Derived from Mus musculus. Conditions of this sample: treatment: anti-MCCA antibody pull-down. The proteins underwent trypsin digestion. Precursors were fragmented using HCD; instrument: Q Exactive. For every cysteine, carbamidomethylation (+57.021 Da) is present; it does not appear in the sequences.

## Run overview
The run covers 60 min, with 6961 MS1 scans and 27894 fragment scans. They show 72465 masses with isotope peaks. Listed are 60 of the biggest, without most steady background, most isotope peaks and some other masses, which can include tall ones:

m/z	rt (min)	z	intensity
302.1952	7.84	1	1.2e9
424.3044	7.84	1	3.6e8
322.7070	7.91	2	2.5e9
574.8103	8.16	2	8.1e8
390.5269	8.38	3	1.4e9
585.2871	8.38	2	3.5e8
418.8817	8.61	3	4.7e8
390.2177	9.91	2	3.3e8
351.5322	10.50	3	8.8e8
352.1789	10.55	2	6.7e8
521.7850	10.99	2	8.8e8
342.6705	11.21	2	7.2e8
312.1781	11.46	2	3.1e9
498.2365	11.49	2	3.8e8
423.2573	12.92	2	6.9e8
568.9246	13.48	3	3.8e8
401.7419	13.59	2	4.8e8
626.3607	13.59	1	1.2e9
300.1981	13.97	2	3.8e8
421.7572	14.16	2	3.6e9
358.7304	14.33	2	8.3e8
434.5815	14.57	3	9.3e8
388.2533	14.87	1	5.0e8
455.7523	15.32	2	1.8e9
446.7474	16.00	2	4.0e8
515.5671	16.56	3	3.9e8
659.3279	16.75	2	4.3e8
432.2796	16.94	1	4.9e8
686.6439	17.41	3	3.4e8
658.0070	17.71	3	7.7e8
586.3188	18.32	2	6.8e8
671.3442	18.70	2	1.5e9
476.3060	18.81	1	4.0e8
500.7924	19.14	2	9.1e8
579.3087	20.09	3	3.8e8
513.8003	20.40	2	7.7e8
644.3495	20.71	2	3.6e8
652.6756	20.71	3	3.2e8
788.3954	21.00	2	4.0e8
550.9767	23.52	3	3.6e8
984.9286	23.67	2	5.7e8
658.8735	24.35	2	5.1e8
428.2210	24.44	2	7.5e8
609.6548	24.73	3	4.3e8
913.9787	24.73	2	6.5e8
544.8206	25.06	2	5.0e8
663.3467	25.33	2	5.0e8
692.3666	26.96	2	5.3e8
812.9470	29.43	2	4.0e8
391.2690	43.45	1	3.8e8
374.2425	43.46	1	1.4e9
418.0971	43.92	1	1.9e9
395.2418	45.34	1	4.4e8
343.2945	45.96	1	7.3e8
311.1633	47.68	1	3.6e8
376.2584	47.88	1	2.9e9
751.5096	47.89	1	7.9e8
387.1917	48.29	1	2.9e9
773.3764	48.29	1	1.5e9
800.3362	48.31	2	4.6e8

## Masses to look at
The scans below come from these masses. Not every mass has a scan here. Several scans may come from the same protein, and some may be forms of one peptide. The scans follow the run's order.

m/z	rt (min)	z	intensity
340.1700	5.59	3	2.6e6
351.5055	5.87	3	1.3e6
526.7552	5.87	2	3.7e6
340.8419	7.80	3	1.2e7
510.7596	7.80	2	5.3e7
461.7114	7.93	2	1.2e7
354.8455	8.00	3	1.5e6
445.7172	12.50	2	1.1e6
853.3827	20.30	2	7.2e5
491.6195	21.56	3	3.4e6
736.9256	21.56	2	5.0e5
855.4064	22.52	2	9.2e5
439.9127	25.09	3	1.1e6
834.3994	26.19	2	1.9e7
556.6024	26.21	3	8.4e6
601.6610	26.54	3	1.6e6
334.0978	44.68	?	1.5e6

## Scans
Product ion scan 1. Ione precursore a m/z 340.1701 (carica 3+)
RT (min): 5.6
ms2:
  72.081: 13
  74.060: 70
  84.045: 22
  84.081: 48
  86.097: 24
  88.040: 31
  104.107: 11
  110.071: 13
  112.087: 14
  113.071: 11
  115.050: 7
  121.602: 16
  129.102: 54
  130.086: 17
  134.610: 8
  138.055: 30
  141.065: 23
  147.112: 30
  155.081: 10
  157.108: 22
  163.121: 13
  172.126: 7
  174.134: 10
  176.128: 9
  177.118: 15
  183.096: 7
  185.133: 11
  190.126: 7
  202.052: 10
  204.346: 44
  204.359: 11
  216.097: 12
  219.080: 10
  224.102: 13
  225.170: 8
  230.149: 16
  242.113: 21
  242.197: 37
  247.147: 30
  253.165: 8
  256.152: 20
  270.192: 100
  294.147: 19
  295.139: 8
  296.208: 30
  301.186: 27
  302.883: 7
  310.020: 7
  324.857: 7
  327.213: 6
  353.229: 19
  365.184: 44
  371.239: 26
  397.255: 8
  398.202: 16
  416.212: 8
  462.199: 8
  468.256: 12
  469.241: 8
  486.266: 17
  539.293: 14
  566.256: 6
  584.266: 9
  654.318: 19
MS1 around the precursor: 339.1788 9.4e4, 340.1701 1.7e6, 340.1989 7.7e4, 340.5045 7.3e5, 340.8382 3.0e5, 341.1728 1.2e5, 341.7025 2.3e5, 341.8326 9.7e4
Call: unassigned

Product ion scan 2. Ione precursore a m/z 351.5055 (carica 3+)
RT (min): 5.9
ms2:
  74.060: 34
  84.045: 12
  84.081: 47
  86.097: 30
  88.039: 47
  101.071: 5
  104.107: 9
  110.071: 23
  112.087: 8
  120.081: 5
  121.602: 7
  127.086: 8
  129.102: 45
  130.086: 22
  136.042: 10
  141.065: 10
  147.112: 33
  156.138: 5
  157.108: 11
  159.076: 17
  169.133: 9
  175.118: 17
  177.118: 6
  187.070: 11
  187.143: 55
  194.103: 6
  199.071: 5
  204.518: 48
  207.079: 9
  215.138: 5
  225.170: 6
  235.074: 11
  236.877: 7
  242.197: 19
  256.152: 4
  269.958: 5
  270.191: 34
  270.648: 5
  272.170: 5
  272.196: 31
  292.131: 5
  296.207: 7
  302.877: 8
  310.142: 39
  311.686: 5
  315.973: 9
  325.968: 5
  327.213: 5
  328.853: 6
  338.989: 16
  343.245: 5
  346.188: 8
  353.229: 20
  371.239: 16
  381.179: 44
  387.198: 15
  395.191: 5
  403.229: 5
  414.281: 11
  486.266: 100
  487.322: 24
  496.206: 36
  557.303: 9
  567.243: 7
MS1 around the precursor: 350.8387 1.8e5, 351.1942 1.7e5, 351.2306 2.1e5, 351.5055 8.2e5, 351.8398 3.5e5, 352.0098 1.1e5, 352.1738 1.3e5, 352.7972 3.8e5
Call: RLTDADAM(+31.99)K - 90%
Assigned peaks: 147.112 y1 +K, 74.060 y1 2+, 310.142 y2 +M(+31.99), 381.179 y3 +A, 496.206 y4 +D, 567.243 y5 +A, 270.191 b2 +RL, 371.239 b3 +T, 486.266 b4 +D, 557.303 b5 +A, 129.102 y1-H2O, 130.086 y1-NH3, 292.131 y2-H2O, 127.086 b2-NH3 2+, 353.229 b3-H2O, 177.118 b3-H2O 2+, 242.197 a2, 343.245 a3, 159.076 internal-DA-CO, 187.070 internal-DA, 187.143 internal-LT-CO, 207.079 internal-AM(+31.99)-CO, 215.138 internal-LT, 235.074 internal-AM(+31.99), 84.081 K-NH3 immonium, 86.097 L/I immonium, 88.039 D immonium, 112.087 R-NH3 immonium

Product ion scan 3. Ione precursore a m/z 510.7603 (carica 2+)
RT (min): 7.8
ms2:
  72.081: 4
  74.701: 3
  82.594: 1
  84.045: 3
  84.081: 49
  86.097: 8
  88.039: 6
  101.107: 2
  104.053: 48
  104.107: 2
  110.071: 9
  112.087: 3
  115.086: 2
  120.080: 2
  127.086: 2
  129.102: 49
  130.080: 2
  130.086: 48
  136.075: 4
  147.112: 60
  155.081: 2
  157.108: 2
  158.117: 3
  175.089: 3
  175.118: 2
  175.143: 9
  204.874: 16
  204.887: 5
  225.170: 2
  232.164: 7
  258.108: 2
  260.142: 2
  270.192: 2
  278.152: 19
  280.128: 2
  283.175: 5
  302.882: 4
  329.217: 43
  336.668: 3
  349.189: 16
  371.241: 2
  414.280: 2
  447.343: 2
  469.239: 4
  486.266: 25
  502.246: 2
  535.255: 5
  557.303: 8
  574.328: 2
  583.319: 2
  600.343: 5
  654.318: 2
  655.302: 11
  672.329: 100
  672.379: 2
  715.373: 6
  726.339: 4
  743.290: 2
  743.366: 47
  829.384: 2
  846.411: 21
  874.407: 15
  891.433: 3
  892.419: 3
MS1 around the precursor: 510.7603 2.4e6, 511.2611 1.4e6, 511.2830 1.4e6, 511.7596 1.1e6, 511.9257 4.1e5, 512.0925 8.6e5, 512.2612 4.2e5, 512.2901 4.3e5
Compared with scan 2, the neutral mass is about 31.99 Da lighter. Recurring here: scan 2's b2, b3, b4, b5 and y1. Moved by the same mass: scan 2's y2 to 278.152, y3 to 349.189, y5 to 535.255.
Call: RLTDADAMK - 99%
Assigned peaks: 147.112 y1 +K, 278.152 y2 +M, 349.189 y3 +A, 535.255 y5 +AD, 270.192 b2 +RL, 371.241 b3 +T, 486.266 b4 +D, 557.303 b5 +A, 672.329 b6 +D, 336.668 b6 2+, 743.366 b7 +A, 874.407 b8 +M, 129.102 y1-H2O, 130.086 y1-NH3, 260.142 y2-H2O, 469.239 b4-NH3, 654.318 b6-H2O, 655.302 b6-NH3, 726.339 b7-NH3, 715.373 a7, 846.411 a8, 502.246 p-NH3 2+, 258.108 internal-ADA, 84.081 K-NH3 immonium, 86.097 L/I immonium, 88.039 D immonium, 101.107 K immonium, 104.053 M immonium, 112.087 R-NH3 immonium

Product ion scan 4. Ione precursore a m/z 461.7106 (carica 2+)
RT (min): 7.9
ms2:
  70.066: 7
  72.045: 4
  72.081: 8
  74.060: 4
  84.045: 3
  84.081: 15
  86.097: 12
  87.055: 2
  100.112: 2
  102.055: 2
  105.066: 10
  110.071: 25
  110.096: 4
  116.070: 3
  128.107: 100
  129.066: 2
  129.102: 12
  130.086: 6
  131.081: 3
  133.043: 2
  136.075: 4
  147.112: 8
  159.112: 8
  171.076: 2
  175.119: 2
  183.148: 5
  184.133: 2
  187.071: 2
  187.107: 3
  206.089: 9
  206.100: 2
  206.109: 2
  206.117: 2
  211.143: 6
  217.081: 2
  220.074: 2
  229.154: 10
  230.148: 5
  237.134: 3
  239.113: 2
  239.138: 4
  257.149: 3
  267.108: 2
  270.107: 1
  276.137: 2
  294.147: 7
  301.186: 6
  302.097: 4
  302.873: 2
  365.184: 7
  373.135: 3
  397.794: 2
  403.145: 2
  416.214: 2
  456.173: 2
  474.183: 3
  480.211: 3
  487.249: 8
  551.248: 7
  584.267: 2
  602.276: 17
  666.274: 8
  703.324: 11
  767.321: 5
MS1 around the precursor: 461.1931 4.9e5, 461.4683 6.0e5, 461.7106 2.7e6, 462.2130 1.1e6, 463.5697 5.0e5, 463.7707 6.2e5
Call: (+42.01)-LTDADAM(+15.99)K - 90%
Assigned peaks: 147.112 y1 +K, 294.147 y2 +M(+15.99), 365.184 y3 +A, 480.211 y4 +D, 551.248 y5 +A, 666.274 y6 +D, 767.321 y7 +T, 257.149 b2 +(+42.01)-LT, 129.102 y1-H2O, 130.086 y1-NH3, 230.148 y2-CH4SO, 276.137 y2-H2O, 301.186 y3-CH4SO, 416.214 y4-CH4SO, 487.249 y5-CH4SO, 602.276 y6-CH4SO, 703.324 y7-CH4SO, 239.138 b2-H2O, 128.107 a1, 229.154 a2, 187.071 internal-DA, 217.081 internal-TD, 302.097 internal-DAD, 373.135 internal-DADA, 403.145 internal-TDAD, 74.060 T immonium, 84.081 K-NH3 immonium, 86.097 L/I immonium

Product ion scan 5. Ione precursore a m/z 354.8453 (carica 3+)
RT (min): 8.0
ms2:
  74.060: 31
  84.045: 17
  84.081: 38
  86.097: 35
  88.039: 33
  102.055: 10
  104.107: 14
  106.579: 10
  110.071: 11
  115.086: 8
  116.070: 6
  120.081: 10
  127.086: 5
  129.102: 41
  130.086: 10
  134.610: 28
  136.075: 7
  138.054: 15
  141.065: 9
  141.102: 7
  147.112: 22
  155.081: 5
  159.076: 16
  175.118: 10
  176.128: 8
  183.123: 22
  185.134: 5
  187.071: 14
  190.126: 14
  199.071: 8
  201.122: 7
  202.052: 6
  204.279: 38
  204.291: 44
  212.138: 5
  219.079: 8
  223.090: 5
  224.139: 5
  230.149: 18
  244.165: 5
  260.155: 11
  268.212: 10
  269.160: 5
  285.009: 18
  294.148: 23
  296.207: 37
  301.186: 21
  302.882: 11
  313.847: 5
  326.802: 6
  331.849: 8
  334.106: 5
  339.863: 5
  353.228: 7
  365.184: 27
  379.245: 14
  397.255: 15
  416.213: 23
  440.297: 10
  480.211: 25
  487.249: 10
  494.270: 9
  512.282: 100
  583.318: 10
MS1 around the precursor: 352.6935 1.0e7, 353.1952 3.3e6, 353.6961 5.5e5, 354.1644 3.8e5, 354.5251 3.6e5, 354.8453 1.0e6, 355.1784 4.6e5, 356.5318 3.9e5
Relative to scan 4, this peptide measures about 140.11 Da heavier. The peaks in common include scan 4's y1, y2, y3 and y4. Moved by the same mass: scan 4's b2 to 397.255 (b3 here).
Call: (+26.02)-RLTDADAM(+15.99)K - 85% / none of these - 15%
Assigned peaks: 147.112 y1 +K, 74.060 y1 2+, 294.148 y2 +M(+15.99), 365.184 y3 +A, 480.211 y4 +D, 183.123 b1 +(+26.02)-R, 296.207 b2 +L, 397.255 b3 +T, 512.282 b4 +D, 583.318 b5 +A, 129.102 y1-H2O, 130.086 y1-NH3, 230.149 y2-CH4SO, 301.186 y3-CH4SO, 416.213 y4-CH4SO, 487.249 y5-CH4SO, 379.245 b3-H2O, 190.126 b3-H2O 2+, 494.270 b4-H2O, 268.212 a2, 334.106 internal-DAM(+15.99), 84.081 K-NH3 immonium, 86.097 L/I immonium, 88.039 D immonium

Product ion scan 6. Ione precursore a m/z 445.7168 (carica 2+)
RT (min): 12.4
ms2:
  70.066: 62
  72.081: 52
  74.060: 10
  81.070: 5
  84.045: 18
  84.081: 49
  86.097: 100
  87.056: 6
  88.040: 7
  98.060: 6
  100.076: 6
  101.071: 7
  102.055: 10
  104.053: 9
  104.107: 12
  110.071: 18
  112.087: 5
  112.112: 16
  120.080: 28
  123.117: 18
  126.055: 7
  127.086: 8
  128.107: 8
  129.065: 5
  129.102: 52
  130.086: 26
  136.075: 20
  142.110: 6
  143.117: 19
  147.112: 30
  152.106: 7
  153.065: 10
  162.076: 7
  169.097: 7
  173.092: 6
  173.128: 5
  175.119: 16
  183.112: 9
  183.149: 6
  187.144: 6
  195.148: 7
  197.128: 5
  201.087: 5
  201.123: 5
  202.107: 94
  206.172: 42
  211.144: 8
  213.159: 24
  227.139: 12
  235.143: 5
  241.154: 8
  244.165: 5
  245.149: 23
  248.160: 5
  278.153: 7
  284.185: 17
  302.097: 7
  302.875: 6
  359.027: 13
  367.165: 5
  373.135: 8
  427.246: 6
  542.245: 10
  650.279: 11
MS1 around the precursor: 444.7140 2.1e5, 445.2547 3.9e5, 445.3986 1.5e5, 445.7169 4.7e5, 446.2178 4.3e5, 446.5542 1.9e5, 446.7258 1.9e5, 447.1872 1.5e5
Against scan 3, the neutral mass is about 130.09 Da lighter. Shared peaks include that scan's y1 and y2. Shifted by that mass: scan 3's b3 to 241.154 (b2 here), b6 to 542.245 (b5 here).
Call: (+26.02)-LTDADAMK - 50% / none of these - 50%
Assigned peaks: 147.112 y1 +K, 278.153 y2 +M, 650.279 y6, 241.154 b2 +(+26.02)-LT, 542.245 b5 +DAD, 129.102 y1-H2O, 130.086 y1-NH3, 367.165 y7-H2O 2+, 112.112 a1, 213.159 a2, 302.097 internal-DAD, 373.135 internal-DADA, 74.060 T immonium, 84.081 K-NH3 immonium, 86.097 L/I immonium, 88.040 D immonium, 104.053 M immonium

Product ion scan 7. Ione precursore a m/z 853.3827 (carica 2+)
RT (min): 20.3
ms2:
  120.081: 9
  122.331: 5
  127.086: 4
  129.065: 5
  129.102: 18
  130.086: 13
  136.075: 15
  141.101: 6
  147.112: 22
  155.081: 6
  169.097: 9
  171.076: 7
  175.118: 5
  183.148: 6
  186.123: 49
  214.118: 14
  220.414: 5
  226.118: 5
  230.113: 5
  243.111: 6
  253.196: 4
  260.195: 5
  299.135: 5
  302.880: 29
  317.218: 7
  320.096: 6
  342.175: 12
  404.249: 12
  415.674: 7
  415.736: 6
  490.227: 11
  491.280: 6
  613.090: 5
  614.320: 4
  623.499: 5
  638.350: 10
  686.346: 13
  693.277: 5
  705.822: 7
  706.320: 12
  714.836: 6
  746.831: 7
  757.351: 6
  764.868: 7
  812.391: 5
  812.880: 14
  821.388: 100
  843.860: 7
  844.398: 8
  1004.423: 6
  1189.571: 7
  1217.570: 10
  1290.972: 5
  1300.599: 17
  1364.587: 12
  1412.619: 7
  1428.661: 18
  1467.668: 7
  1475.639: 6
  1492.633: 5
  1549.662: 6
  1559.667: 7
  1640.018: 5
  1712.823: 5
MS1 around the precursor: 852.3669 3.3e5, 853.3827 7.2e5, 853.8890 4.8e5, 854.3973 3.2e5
Call: NVQAEEM(+15.99)VEFSSGLK and a sodium ion in place of a proton (+21.982 Da), position not fixed by the fragments - 90%
Assigned peaks: 147.112 y1 +K, 260.195 y2 +L, 317.218 y3 +G, 404.249 y4 +S, 491.280 y5 +S, 638.350 y6 +F, 1364.587 y12, 1492.633 y13 +Q, 746.831 y13 2+, 214.118 b2 +NV, 342.175 b3 +Q, 693.277 b6 +AE(+21.98)E, 1559.667 b14, 129.102 y1-H2O, 130.086 y1-NH3, 1300.599 y12-CH4SO, 1428.661 y13-CH4SO, 1475.639 y13-NH3, 1004.423 b9-CH4SO, 186.123 a2, 821.388 p-CH4SO 2+, 120.081 F immonium

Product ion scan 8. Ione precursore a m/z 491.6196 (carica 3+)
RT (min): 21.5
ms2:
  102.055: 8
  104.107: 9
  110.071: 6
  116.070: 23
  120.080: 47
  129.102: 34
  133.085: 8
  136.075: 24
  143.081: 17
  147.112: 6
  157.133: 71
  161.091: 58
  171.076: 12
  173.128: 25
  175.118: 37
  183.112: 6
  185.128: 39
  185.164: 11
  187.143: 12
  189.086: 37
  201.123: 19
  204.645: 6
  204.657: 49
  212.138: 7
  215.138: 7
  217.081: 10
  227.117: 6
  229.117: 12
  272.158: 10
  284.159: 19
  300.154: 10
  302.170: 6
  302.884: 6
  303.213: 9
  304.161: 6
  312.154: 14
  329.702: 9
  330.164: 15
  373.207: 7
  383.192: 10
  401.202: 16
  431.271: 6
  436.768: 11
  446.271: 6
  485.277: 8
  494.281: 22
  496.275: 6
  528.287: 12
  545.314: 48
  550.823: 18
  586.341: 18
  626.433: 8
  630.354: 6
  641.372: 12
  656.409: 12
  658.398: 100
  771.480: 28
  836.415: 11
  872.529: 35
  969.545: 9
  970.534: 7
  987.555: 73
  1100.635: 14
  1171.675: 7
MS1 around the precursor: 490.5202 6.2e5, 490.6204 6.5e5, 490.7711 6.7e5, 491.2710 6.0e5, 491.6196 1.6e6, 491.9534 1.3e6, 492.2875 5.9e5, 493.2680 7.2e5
Call: TSIAIDTIINQKR - 99%
Assigned peaks: 175.118 y1 +R, 303.213 y2 +K, 431.271 y3 +Q, 545.314 y4 +N, 658.398 y5 +I, 329.702 y5 2+, 771.480 y6 +I, 872.529 y7 +T, 436.768 y7 2+, 987.555 y8 +D, 494.281 y8 2+, 1100.635 y9 +I, 550.823 y9 2+, 1171.675 y10 +A, 586.341 y10 2+, 189.086 b2 +TS, 302.170 b3 +I, 373.207 b4 +A, 528.287 y4-NH3, 641.372 y5-NH3, 969.545 y8-H2O, 970.534 y8-NH3, 485.277 y8-H2O 2+, 171.076 b2-H2O, 284.159 b3-H2O, 161.091 a2, 157.133 internal-IA-CO, 173.128 internal-SI-CO, 183.112 internal-SI-H2O, 185.128 internal-IA, 187.143 internal-TI-CO, 201.123 internal-SI, 215.138 internal-TI, 217.081 internal-DT, 229.117 internal-ID, 272.158 internal-SIA, 300.154 internal-AID, 312.154 internal-IDT-H2O, 330.164 internal-IDT, 401.202 internal-AIDT

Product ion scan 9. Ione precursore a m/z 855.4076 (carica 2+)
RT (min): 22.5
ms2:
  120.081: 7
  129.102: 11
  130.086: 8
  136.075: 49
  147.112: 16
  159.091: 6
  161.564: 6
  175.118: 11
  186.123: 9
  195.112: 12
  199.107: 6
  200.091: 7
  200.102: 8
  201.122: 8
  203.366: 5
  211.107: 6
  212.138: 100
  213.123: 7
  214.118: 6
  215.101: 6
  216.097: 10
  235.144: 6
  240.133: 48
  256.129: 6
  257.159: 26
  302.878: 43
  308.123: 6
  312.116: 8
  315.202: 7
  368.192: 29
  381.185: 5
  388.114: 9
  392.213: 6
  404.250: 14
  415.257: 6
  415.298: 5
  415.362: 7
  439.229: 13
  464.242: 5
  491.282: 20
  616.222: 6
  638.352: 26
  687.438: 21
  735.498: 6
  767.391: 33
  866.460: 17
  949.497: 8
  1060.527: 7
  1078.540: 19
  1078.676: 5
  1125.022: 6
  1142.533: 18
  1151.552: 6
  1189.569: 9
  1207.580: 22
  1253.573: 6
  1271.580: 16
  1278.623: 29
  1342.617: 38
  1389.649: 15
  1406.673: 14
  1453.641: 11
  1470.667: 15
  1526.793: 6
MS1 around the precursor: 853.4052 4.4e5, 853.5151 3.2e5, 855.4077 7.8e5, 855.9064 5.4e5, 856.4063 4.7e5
Relative to scan 7, the neutral mass is about 4.05 Da heavier. Shared peaks include that scan's y1, y4, y5 and y6.
Call: (+26.02)-NVQAEEM(+15.99)VEFSSGLK - 85% / none of these - 15%
Assigned peaks: 147.112 y1 +K, 404.250 y4 +SGL, 491.282 y5 +S, 638.352 y6 +F, 767.391 y7 +E, 866.460 y8 +V, 1142.533 y10 +EM(+15.99), 1271.580 y11 +E, 1342.617 y12 +A, 1470.667 y13 +Q, 240.133 b2 +(+26.02)-NV, 368.192 b3 +Q, 439.229 b4 +A, 129.102 y1-H2O, 130.086 y1-NH3, 949.497 y9-CH4SO, 1078.540 y10-CH4SO, 1207.580 y11-CH4SO, 1253.573 y11-H2O, 1278.623 y12-CH4SO, 1406.673 y13-CH4SO, 1453.641 y13-NH3, 212.138 a2, 200.102 internal-QA, 120.081 F immonium

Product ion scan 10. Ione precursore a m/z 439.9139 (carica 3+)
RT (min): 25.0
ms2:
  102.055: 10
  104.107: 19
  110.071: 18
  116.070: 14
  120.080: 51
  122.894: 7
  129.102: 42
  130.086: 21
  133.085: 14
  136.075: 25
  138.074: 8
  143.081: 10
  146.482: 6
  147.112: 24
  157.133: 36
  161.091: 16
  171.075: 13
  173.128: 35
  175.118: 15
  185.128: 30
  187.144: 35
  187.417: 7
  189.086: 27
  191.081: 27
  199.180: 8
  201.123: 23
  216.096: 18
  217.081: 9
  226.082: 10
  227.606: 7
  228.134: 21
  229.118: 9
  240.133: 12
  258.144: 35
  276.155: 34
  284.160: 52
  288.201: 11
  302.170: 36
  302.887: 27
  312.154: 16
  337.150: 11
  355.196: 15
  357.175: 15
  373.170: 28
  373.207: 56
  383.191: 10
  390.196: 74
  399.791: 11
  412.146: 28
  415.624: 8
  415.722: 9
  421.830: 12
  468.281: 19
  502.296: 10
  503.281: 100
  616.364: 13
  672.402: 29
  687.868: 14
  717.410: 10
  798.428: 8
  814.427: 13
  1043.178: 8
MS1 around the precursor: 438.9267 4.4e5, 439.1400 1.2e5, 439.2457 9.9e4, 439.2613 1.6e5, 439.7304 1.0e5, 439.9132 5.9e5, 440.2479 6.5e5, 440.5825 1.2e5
Relative to scan 8, this peptide measures about 155.12 Da lighter. The peaks in common include scan 8's b2, b3 and b4. Moved by the same mass: scan 8's y3 to 276.155 (y2 here), y4 to 390.196 (y3 here), y5 to 503.281 (y4 here), y6 to 616.364 (y5 here), y7 to 717.410 (y6 here).
Call: TSIAIDTIINQ(+0.98)K - 95%
Assigned peaks: 147.112 y1 +K, 276.155 y2 +Q(+0.98), 390.196 y3 +N, 503.281 y4 +I, 616.364 y5 +I, 717.410 y6 +T, 189.086 b2 +TS, 302.170 b3 +I, 373.207 b4 +A, 129.102 y1-H2O, 130.086 y1-NH3, 258.144 y2-H2O, 373.170 y3-NH3, 814.427 y7-H2O, 171.075 b2-H2O, 284.160 b3-H2O, 355.196 b4-H2O, 468.281 b5-H2O, 161.091 a2, 157.133 internal-IA-CO, 173.128 internal-SI-CO, 185.128 internal-IA, 201.123 internal-SI, 217.081 internal-DT, 228.134 internal-IN, 229.118 internal-ID, 357.175 internal-INQ(+0.98)

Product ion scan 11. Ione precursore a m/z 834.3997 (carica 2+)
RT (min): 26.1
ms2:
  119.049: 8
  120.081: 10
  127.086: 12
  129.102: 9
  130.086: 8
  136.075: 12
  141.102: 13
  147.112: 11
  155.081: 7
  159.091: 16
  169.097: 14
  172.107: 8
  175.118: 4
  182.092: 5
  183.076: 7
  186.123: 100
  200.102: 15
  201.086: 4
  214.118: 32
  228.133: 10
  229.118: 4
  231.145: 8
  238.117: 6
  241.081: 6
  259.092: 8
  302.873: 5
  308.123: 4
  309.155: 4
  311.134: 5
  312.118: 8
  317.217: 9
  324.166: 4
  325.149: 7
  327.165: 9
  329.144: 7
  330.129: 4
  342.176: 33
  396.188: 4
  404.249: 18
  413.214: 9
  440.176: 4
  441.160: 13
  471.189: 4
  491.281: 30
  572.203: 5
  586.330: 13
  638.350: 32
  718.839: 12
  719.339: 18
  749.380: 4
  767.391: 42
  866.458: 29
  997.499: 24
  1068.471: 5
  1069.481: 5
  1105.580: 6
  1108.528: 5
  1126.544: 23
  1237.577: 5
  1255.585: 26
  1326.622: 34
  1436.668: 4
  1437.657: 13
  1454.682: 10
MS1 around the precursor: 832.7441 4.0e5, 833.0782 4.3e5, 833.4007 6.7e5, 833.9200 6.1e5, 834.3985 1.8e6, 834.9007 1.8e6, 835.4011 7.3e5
Relative to scan 7, this peptide measures about 37.97 Da lighter. Recurring here: scan 7's b2, b3, y1, y3, y4, y5 and y6. Shifted by that mass: scan 7's y12 to 1326.622, y13 to 1454.682.
Call: NVQAEEMVEFSSGLK - 99%
Assigned peaks: 147.112 y1 +K, 317.217 y3 +GL, 404.249 y4 +S, 491.281 y5 +S, 638.350 y6 +F, 767.391 y7 +E, 866.458 y8 +V, 997.499 y9 +M, 1126.544 y10 +E, 1255.585 y11 +E, 1326.622 y12 +A, 1454.682 y13 +Q, 214.118 b2 +NV, 342.176 b3 +Q, 413.214 b4 +A, 129.102 y1-H2O, 130.086 y1-NH3, 749.380 y7-H2O, 1108.528 y10-H2O, 1237.577 y11-H2O, 1436.668 y13-H2O, 1437.657 y13-NH3, 718.839 y13-H2O 2+, 324.166 b3-H2O, 325.149 b3-NH3, 396.188 b4-NH3, 186.123 a2, 172.107 internal-QA-CO, 183.076 internal-AE-H2O, 200.102 internal-QA, 201.086 internal-AE, 228.133 internal-VQ, 229.118 internal-VE, 241.081 internal-EE-H2O, 259.092 internal-EE, 311.134 internal-QAE-H2O, 312.118 internal-AEE-H2O, 329.144 internal-QAE, 330.129 internal-AEE, 120.081 F immonium, 719.339 y13-H2O 2+ isotope

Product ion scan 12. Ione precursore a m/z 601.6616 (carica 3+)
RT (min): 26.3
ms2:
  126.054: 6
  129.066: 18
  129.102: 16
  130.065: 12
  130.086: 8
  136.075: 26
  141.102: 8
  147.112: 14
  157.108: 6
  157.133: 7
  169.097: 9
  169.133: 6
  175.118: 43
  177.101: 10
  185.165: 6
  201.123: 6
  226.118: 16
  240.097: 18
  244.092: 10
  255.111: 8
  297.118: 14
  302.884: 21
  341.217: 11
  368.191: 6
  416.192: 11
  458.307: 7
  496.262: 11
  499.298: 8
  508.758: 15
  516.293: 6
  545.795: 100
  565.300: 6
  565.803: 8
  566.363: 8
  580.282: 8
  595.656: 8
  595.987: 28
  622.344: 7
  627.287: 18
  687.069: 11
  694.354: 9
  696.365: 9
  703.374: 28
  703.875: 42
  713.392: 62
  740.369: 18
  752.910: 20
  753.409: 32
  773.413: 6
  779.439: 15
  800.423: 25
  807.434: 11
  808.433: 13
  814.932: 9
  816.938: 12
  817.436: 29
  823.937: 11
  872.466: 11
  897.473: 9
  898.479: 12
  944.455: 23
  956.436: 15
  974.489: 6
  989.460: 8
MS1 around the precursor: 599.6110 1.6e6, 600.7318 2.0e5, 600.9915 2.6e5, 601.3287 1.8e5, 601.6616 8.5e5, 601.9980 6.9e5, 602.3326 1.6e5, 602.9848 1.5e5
Call: RTGAIVDVPVGEELLGR with a sodium ion in place of a proton (+21.982 Da) (unlocalised) - 40% / none of these - 60%
Assigned peaks: 175.118 y1 +R, 458.307 y4 +LLG, 496.262 y9 2+, 545.795 y10 2+ +V, 773.413 y15 2+, 823.937 y16 2+ +T, 499.298 b5, 713.392 b7 +VD, 814.932 b16 2+, 157.108 y1-H2O, 974.489 y9-NH3, 696.365 b7-NH3, 595.656 p-H2O 3+, 595.987 p-NH3 3+, 341.217 internal-GAIV

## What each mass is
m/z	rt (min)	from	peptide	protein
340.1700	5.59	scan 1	no label	-
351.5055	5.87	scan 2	RLTDADAM(+31.99)K	Atp5f1a
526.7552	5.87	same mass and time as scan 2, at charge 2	RLTDADAM(+31.99)K	Atp5f1a
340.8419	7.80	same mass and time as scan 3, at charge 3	RLTDADAMK	Atp5f1a
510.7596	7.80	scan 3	RLTDADAMK	Atp5f1a
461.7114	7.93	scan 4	(+42.01)-LTDADAM(+15.99)K	Atp5f1a
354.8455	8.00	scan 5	(+26.02)-RLTDADAM(+15.99)K	Atp5f1a
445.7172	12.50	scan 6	(+26.02)-LTDADAMK (uncertain)	Atp5f1a, if the peptide is right
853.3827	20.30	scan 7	NVQAEEM(+15.99)VEFSSGLK + a sodium ion in place of a proton (+21.982 Da) (site open)	Atp5f1a
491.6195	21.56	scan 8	TSIAIDTIINQKR	Atp5f1a
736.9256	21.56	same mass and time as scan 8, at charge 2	TSIAIDTIINQKR	Atp5f1a
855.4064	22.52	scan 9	(+26.02)-NVQAEEM(+15.99)VEFSSGLK	Atp5f1a
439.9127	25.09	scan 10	TSIAIDTIINQ(+0.98)K	Atp5f1a
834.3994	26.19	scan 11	NVQAEEMVEFSSGLK	Atp5f1a
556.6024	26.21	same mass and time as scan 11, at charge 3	NVQAEEMVEFSSGLK	Atp5f1a
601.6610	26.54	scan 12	RTGAIVDVPVGEELLGR with a sodium ion in place of a proton (+21.982 Da); the site is not settled (only a guess)	Atp5f1a, if the peptide is right
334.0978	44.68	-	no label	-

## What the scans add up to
- Scans 2, 3, 4, 5, 7, 8, 9, 10 and 11: 5 peptides of ATP synthase F(1) complex subunit alpha, mitochondrial (Atp5f1a, Q03265). These scans cover residues 89-103, 219-231 and 262-270 of its 553 residues. Scans 6 and 12 may belong here too.